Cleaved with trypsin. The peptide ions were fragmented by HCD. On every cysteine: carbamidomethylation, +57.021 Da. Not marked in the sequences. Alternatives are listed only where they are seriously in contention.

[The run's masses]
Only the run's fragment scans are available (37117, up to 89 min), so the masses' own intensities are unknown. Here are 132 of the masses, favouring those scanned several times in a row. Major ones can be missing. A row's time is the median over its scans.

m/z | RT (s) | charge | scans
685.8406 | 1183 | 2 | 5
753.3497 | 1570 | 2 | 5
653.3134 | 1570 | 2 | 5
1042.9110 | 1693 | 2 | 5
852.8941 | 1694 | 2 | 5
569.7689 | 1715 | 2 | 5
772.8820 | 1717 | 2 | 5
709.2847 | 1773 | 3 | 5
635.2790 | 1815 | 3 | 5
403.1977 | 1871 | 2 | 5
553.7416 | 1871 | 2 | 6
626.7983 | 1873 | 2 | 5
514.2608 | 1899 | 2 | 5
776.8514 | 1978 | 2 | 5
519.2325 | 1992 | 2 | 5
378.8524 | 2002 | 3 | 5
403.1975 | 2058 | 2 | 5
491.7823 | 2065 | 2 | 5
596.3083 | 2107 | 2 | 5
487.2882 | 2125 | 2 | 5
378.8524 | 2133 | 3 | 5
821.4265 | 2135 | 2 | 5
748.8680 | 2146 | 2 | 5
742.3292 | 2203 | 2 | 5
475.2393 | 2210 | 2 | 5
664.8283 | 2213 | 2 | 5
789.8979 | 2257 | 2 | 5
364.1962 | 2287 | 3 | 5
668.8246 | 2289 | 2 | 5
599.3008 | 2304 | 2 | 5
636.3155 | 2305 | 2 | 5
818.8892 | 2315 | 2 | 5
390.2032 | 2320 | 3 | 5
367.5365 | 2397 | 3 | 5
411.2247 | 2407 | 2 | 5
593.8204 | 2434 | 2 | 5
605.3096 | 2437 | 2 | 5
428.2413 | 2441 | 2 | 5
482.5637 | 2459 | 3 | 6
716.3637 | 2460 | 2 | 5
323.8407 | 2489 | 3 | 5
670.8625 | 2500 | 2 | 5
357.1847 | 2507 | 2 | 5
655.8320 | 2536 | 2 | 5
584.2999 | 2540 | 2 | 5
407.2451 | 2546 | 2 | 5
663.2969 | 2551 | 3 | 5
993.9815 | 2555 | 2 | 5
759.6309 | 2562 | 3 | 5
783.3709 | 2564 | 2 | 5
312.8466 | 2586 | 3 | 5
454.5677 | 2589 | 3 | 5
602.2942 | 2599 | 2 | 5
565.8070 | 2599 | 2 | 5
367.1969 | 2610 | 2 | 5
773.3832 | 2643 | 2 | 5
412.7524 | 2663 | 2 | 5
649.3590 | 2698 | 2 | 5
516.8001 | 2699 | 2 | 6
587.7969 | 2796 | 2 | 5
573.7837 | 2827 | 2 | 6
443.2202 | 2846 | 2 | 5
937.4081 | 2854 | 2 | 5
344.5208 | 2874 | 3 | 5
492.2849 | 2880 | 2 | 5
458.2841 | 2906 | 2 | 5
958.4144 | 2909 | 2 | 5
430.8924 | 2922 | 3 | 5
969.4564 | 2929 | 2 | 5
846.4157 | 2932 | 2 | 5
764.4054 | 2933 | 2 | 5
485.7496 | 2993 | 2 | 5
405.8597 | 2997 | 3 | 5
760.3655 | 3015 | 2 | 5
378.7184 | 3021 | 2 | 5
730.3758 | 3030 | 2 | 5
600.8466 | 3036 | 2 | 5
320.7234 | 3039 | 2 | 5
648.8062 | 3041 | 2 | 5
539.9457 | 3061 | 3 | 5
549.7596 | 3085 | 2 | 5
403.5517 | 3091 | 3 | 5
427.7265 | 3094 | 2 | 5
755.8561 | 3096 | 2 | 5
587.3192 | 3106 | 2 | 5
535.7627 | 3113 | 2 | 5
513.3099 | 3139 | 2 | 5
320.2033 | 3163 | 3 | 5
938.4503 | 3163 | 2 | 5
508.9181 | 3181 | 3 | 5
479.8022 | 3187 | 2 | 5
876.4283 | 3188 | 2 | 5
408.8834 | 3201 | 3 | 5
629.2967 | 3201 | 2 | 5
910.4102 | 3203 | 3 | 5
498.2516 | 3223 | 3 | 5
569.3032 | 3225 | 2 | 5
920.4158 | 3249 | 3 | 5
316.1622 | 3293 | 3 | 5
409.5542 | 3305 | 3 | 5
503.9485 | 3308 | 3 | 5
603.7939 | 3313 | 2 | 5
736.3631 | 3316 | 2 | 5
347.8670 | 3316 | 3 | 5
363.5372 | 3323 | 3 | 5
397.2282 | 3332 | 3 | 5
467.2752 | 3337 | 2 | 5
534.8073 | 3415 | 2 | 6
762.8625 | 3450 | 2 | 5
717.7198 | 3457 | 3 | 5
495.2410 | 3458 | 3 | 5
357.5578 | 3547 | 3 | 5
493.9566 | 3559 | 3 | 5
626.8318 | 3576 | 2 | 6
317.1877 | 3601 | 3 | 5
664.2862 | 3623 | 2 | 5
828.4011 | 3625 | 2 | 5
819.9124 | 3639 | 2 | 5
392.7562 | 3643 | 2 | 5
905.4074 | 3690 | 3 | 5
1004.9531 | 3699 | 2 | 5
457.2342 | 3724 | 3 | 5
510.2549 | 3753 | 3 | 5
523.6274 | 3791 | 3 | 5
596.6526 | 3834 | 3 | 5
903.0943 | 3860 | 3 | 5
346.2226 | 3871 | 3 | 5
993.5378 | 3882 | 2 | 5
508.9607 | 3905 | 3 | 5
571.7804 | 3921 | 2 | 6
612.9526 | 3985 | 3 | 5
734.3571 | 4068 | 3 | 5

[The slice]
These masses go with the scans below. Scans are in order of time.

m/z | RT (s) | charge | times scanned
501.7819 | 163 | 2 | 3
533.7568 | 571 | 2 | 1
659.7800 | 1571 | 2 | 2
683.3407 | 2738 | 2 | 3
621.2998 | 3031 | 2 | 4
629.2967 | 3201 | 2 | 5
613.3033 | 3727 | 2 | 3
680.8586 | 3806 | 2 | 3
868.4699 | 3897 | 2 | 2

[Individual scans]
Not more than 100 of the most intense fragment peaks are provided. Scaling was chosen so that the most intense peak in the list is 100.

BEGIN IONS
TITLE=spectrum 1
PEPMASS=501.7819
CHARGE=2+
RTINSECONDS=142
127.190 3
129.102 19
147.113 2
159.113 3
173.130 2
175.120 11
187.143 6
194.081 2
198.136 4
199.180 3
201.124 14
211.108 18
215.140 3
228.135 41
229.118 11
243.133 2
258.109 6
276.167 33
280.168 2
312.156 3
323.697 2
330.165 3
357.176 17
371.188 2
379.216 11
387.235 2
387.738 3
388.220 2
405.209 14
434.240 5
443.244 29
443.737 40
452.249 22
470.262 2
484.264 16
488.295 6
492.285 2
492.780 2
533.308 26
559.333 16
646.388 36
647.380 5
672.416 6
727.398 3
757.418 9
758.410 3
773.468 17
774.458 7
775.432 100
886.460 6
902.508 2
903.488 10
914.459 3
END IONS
First choice: VQELKETR
ID confidence: 99%
Fragment annotation: 175.120 (y1), 276.167 (y2), 405.209 (y3), 533.308 (y4), 646.388 (y5), 323.697 (y5 2+), 775.432 (y6), 388.220 (y6 2+), 903.488 (y7), 452.249 (y7 2+), 228.135 (b2), 357.176 (b3), 470.262 (b4), 727.398 (b6), 757.418 (y6-H2O), 758.410 (y6-NH3), 379.216 (y6-H2O 2+), 886.460 (y7-NH3), 443.244 (y7-H2O 2+), 443.737 (y7-NH3 2+), 211.108 (b2-NH3), 492.780 (parent-H2O 2+), 215.140 (int EL-CO), 243.133 (int EL), 258.109 (int QE)

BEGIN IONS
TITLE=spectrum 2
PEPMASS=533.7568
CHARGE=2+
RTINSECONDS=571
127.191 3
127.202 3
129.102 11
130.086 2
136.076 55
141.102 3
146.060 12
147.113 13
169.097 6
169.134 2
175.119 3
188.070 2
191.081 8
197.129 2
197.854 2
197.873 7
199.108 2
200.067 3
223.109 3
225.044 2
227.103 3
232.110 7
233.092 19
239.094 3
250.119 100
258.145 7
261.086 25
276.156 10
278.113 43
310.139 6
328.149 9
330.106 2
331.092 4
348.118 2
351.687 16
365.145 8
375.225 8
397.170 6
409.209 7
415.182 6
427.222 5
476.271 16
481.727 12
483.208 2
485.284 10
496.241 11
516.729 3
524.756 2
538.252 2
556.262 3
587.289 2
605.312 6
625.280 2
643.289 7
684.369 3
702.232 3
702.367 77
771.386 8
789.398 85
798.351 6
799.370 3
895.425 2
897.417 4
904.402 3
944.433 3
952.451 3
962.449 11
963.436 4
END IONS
First choice: NYSPETVEK
ID confidence: 99%
Fragment annotation: 147.113 (y1), 276.156 (y2), 375.225 (y3), 476.271 (y4), 605.312 (y5), 702.367 (y6), 351.687 (y6 2+), 789.398 (y7), 278.113 (b2), 365.145 (b3), 129.102 (y1-H2O), 130.086 (y1-NH3), 258.145 (y2-H2O), 771.386 (y7-H2O), 261.086 (b2-NH3), 348.118 (b3-NH3), 250.119 (a2), 524.756 (parent-H2O 2+), 199.108 (int PE-CO), 227.103 (int PE), 310.139 (int PET-H2O), 328.149 (int PET), 415.182 (int SPET), 427.222 (int PETV), 556.262 (int PETVE), 136.076 (immonium Y)

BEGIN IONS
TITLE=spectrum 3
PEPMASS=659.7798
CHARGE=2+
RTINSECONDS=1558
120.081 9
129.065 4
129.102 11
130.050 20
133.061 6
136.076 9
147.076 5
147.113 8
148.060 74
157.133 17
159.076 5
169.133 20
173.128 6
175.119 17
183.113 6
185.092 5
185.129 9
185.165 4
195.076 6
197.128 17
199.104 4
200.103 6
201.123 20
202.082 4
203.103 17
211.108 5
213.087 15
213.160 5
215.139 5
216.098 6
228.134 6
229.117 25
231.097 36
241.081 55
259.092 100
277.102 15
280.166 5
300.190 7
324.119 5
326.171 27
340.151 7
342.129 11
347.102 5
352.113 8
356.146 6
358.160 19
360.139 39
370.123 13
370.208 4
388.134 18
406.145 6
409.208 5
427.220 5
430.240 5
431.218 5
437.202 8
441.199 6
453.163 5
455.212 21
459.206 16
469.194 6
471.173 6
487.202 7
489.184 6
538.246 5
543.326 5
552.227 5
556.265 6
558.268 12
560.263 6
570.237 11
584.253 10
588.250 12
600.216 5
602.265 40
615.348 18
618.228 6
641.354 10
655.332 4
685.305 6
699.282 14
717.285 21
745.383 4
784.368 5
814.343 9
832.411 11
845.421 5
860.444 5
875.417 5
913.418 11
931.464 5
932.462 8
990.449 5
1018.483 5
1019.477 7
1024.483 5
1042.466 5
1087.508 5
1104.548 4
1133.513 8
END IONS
First choice: TEEVEEPVEEE
ID confidence: 99%
Fragment annotation: 148.060 (y1), 277.102 (y2), 406.145 (y3), 602.265 (y5), 231.097 (b2), 360.139 (b3), 459.206 (b4), 588.250 (b5), 717.285 (b6), 814.343 (b7), 913.418 (b8), 130.050 (y1-H2O), 259.092 (y2-H2O), 388.134 (y3-H2O), 487.202 (y4-H2O), 584.253 (y5-H2O), 213.087 (b2-H2O), 342.129 (b3-H2O), 441.199 (b4-H2O), 570.237 (b5-H2O), 699.282 (b6-H2O), 203.103 (a2), 169.133 (int PV-CO), 197.128 (int PV), 201.123 (int EV-CO), 211.108 (int EV-H2O), 229.117 (int EV), 326.171 (int EPV), 340.151 (int EEV-H2O), 356.146 (int EEP), 358.160 (int EEV), 455.212 (int VEEP)

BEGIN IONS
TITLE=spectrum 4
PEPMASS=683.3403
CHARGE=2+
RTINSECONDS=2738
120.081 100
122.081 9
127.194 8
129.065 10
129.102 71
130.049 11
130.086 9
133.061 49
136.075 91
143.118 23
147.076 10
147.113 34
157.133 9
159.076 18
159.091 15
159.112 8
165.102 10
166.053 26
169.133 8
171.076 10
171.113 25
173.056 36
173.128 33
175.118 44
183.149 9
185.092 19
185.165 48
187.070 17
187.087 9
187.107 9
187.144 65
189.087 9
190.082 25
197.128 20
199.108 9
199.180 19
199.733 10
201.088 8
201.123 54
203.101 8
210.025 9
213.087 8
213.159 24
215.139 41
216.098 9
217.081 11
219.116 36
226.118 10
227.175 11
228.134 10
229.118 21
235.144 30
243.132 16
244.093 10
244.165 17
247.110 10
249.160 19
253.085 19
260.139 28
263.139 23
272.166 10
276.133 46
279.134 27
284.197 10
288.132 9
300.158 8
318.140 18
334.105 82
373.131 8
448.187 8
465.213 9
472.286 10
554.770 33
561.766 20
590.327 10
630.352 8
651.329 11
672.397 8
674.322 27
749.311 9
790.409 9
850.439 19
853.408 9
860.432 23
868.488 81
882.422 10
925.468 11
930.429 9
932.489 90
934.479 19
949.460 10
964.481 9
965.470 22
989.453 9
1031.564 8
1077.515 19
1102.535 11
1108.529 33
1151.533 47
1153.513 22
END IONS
First choice: TLGEDGYAGVEVR
ID confidence: 75%
Also possible: another sequence or form - 25%
Fragment annotation: 175.118 (y1), 630.352 (y6), 850.439 (y8), 965.470 (y9), 1151.533 (y11), 215.139 (b2), 197.128 (b2-H2O), 187.144 (a2), 244.165 (a3), 674.322 (parent-H2O 2+), 136.075 (immonium Y)

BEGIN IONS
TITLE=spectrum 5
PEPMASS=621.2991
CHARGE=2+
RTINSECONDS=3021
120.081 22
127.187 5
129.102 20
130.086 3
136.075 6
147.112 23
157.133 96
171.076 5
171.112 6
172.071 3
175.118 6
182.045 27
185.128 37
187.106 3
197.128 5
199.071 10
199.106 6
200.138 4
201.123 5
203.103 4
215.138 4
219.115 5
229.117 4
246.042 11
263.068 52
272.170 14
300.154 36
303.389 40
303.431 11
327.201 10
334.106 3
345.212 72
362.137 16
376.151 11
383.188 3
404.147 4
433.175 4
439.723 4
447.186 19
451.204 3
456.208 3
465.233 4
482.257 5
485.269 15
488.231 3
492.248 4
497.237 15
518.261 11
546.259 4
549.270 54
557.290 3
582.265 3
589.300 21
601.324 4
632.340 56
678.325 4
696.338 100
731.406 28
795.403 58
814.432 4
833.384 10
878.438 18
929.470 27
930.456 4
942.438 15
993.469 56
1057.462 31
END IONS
First choice: ALDM(ox)VFGM(ox)PTK
ID confidence: 99%
Fragment annotation: 147.112 (y1), 345.212 (y3), 492.248 (y4), 549.270 (y5), 696.338 (y6), 795.403 (y7), 942.438 (y8), 1057.462 (y9), 185.128 (b2), 300.154 (b3), 447.186 (b4), 546.259 (b5), 129.102 (y1-H2O), 130.086 (y1-NH3), 327.201 (y3-H2O), 485.269 (y5-CH4SO), 632.340 (y6-CH4SO), 678.325 (y6-H2O), 731.406 (y7-CH4SO), 878.438 (y8-CH4SO), 993.469 (y9-CH4SO), 383.188 (b4-CH4SO), 482.257 (b5-CH4SO), 833.384 (b8-CH4SO), 157.133 (a2), 518.261 (a5), 589.300 (parent-CH4SO 2+), 171.112 (int PT-CO), 199.106 (int PT), 201.123 (int LD-CO), 229.117 (int LD), 263.068 (int DM(ox)), 362.137 (int DM(ox)V), 376.151 (int LDM(ox)), 120.081 (immonium F)

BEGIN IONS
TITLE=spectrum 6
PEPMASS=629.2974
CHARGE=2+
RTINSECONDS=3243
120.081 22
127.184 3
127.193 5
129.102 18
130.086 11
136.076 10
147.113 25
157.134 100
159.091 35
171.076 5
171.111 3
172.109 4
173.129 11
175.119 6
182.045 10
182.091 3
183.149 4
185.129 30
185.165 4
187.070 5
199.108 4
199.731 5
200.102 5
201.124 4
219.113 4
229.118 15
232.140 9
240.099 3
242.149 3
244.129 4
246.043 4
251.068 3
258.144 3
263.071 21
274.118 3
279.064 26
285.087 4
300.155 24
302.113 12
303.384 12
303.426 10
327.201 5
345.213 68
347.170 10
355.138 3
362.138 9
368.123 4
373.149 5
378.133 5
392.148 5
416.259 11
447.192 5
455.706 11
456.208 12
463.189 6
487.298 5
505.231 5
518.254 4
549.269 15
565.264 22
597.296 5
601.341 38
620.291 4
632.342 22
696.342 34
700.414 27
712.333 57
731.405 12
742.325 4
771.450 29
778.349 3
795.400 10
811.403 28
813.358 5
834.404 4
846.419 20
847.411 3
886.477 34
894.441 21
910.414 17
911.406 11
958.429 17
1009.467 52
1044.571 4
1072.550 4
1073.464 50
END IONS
Against scan 5, this peptide measures about 16.00 Da heavier. Shared peaks include that scan's b2, b3, b4, y1 and y3. Shifted by that mass: that scan's y5 to 565.264, y6 to 712.333, y7 to 811.403, y8 to 958.429, y9 to 1073.464.
First choice: ALDM(ox)VFGM(diox)PTK
ID confidence: 90%
Fragment annotation: 147.113 (y1), 345.213 (y3), 565.264 (y5), 712.333 (y6), 811.403 (y7), 958.429 (y8), 1073.464 (y9), 185.129 (b2), 300.155 (b3), 447.192 (b4), 129.102 (y1-H2O), 130.086 (y1-NH3), 327.201 (y3-H2O), 894.441 (y8-CH4SO), 1009.467 (y9-CH4SO), 157.134 (a2), 597.296 (parent-CH4SO 2+), 620.291 (parent-H2O 2+), 362.138 (int DM(ox)V), 120.081 (immonium F)

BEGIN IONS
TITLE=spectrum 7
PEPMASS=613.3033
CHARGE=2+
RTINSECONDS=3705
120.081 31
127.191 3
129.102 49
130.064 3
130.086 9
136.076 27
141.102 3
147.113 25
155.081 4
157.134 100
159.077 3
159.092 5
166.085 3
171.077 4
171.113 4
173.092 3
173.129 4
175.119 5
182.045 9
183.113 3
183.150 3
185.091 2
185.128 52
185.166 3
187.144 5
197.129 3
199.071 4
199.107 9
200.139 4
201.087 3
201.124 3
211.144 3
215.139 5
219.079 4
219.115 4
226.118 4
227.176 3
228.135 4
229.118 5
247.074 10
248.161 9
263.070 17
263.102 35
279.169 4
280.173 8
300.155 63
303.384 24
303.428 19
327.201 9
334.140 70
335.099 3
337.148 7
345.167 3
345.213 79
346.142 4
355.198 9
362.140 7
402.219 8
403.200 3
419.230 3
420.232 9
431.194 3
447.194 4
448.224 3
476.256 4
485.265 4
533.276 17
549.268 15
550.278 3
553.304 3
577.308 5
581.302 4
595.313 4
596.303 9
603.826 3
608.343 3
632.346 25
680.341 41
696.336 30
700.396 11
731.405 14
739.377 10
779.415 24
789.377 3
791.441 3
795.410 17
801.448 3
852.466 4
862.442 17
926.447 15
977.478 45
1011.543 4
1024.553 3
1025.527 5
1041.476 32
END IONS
Relative to scan 5, the neutral mass is about 15.99 Da lighter. Shared peaks include scan 5's b2, b3, b4, y1 and y3. Moved by the same mass: scan 5's y4 to 476.256, y5 to 533.276, y6 to 680.341, y7 to 779.415, y8 to 926.447.
First choice: ALDM(ox)VFGMPTK
ID confidence: 95%
Fragment annotation: 147.113 (y1), 248.161 (y2), 345.213 (y3), 476.256 (y4), 533.276 (y5), 680.341 (y6), 779.415 (y7), 926.447 (y8), 1041.476 (y9), 185.128 (b2), 300.155 (b3), 447.194 (b4), 129.102 (y1-H2O), 130.086 (y1-NH3), 327.201 (y3-H2O), 977.478 (y9-CH4SO), 157.134 (a2), 581.302 (parent-CH4SO 2+), 171.113 (int PT-CO), 199.107 (int PT), 201.124 (int LD-CO), 229.118 (int LD), 263.070 (int DM(ox)), 362.140 (int DM(ox)V), 120.081 (immonium F)

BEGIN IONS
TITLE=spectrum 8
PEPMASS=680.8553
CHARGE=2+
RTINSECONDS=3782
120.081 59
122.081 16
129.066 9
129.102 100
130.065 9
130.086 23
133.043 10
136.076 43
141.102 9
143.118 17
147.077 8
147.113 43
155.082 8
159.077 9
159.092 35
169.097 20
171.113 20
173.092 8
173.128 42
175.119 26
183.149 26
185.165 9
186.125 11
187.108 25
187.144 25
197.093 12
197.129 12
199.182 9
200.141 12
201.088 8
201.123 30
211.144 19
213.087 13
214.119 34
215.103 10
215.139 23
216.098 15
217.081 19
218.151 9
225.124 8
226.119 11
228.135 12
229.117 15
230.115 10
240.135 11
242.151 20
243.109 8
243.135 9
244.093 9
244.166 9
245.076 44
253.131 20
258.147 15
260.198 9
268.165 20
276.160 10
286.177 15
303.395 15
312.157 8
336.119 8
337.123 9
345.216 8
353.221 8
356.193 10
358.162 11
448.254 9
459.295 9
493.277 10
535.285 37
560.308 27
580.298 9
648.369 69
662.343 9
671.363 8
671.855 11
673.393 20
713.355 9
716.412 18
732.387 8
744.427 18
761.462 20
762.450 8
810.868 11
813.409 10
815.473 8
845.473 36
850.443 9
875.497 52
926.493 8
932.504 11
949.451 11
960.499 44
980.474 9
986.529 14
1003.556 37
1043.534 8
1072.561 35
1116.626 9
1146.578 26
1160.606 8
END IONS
First choice: DEIQNILSTATR
ID confidence: 99%
Fragment annotation: 175.119 (y1), 448.254 (y4), 535.285 (y5), 648.369 (y6), 875.497 (y8), 1003.556 (y9), 245.076 (b2), 358.162 (b3), 713.355 (b6), 744.427 (y7-NH3), 986.529 (y9-NH3), 493.277 (y9-H2O 2+), 217.081 (a2), 671.855 (parent-H2O 2+), 356.193 (int IQN)

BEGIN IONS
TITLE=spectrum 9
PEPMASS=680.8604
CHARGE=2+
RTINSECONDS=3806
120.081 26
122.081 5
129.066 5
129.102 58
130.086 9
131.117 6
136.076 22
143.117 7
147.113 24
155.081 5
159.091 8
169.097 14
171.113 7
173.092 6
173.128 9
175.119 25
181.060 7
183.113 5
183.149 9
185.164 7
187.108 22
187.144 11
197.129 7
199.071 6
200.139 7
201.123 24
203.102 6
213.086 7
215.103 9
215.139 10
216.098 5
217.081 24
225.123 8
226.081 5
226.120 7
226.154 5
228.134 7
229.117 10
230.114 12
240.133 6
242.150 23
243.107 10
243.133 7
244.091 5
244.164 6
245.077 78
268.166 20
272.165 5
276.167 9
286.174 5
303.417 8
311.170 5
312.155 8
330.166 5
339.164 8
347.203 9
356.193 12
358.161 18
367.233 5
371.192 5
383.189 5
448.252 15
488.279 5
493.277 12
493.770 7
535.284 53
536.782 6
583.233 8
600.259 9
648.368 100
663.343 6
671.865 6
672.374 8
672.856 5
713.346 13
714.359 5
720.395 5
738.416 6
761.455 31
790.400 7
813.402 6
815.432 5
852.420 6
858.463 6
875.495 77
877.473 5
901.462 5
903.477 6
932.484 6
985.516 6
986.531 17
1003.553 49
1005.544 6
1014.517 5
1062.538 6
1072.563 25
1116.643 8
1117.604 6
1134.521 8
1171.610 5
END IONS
The same precursor as scan 8 and at about the same time. Recurring here: that scan's b3, b6, y1, y4, y5, y6, y8 and y9.
First choice: DEIQNILSTATR
ID confidence: 99%
Fragment annotation: 175.119 (y1), 276.167 (y2), 347.203 (y3), 448.252 (y4), 535.284 (y5), 648.368 (y6), 761.455 (y7), 875.495 (y8), 1003.553 (y9), 1116.643 (y10), 245.077 (b2), 358.161 (b3), 600.259 (b5), 713.346 (b6), 1014.517 (b9), 858.463 (y8-NH3), 986.531 (y9-NH3), 493.277 (y9-H2O 2+), 493.770 (y9-NH3 2+), 583.233 (b5-NH3), 217.081 (a2), 330.166 (a3), 155.081 (int TA-H2O), 173.092 (int TA), 173.128 (int LS-CO), 183.113 (int LS-H2O), 200.139 (int NI-CO), 201.123 (int LS), 215.139 (int EI-CO), 225.123 (int EI-H2O), 228.134 (int NI), 242.150 (int IQ), 243.107 (int QN), 243.133 (int EI), 356.193 (int IQN), 371.192 (int EIQ)

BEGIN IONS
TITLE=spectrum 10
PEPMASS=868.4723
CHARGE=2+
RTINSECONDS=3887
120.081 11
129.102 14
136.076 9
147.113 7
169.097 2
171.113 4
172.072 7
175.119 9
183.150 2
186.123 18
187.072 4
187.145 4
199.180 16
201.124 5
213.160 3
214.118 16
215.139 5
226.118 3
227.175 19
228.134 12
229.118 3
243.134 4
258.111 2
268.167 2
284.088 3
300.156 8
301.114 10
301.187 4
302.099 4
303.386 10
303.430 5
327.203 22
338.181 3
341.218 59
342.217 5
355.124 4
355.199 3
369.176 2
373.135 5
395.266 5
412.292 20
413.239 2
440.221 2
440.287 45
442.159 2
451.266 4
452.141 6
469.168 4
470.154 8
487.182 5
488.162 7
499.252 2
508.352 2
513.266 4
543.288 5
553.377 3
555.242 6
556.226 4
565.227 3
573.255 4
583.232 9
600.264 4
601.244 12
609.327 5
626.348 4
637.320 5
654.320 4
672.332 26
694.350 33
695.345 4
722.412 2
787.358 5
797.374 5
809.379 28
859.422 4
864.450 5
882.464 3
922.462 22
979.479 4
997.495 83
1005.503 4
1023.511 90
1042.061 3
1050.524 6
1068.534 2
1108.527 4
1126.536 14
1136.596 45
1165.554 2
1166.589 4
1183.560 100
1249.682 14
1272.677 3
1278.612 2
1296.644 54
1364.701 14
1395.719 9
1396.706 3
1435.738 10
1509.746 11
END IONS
First choice: IINVIGEPIDERGPVD
ID confidence: 99%
Fragment annotation: 543.288 (y5), 672.332 (y6), 787.358 (y7), 997.495 (y9), 499.252 (y9 2+), 1126.536 (y10), 1183.560 (y11), 1296.644 (y12), 1395.719 (y13), 1509.746 (y14), 227.175 (b2), 341.218 (b3), 440.287 (b4), 369.176 (y4-H2O), 654.320 (y6-H2O), 979.479 (y9-H2O), 1108.527 (y10-H2O), 1165.554 (y11-H2O), 722.412 (b7-NH3), 199.180 (a2), 412.292 (a4), 171.113 (int IG), 186.123 (int NV-CO), 187.072 (int GE), 201.124 (int ID-CO), 213.160 (int VI), 214.118 (int NV), 228.134 (int IN), 229.118 (int ID), 300.156 (int IGE), 327.203 (int INV)

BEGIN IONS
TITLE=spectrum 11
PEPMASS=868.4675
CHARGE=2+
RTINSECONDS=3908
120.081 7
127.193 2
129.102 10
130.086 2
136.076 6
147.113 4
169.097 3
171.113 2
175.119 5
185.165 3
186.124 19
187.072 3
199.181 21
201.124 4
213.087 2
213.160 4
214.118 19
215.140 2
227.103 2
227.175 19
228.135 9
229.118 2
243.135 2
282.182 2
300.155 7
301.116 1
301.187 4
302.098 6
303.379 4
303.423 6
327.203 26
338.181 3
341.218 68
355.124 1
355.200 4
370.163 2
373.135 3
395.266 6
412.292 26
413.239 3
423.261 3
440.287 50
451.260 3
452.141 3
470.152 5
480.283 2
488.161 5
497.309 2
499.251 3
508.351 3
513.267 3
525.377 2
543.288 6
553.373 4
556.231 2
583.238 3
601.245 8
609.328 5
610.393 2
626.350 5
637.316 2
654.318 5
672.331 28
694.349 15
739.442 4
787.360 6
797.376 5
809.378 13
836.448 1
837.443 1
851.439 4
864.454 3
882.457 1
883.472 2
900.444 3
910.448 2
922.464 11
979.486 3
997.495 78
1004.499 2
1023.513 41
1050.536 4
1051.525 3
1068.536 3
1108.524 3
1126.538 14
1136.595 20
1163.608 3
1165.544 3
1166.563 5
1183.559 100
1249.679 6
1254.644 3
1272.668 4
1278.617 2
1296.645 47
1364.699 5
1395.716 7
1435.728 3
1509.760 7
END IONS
The same precursor as scan 10 and at about the same time. The peaks in common include scan 10's y7, y9, y9 2+, y10, y11, y12, y13 and y14.
First choice: IINVIGEPIDERGPVD
ID confidence: 99%
Fragment annotation: 543.288 (y5), 672.331 (y6), 787.360 (y7), 900.444 (y8), 997.495 (y9), 499.251 (y9 2+), 1126.538 (y10), 1183.559 (y11), 1296.645 (y12), 1395.716 (y13), 1509.760 (y14), 227.175 (b2), 341.218 (b3), 440.287 (b4), 553.373 (b5), 610.393 (b6), 739.442 (b7), 654.318 (y6-H2O), 979.486 (y9-H2O), 1108.524 (y10-H2O), 1165.544 (y11-H2O), 423.261 (b4-NH3), 199.181 (a2), 412.292 (a4), 525.377 (a5), 171.113 (int IG), 185.165 (int VI-CO), 186.124 (int NV-CO), 187.072 (int GE), 201.124 (int ID-CO), 213.160 (int VI), 214.118 (int NV), 227.103 (int EP), 228.135 (int IN), 229.118 (int ID), 300.155 (int IGE), 327.203 (int INV)

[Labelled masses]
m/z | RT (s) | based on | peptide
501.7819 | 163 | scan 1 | VQELKETR
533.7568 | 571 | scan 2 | NYSPETVEK
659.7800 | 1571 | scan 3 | TEEVEEPVEEE
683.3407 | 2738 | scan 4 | TLGEDGYAGVEVR (uncertain)
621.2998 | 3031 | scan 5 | ALDM(ox)VFGM(ox)PTK
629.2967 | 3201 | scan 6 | ALDM(ox)VFGM(diox)PTK
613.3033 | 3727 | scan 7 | ALDM(ox)VFGMPTK
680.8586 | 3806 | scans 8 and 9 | DEIQNILSTATR
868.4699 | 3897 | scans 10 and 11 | IINVIGEPIDERGPVD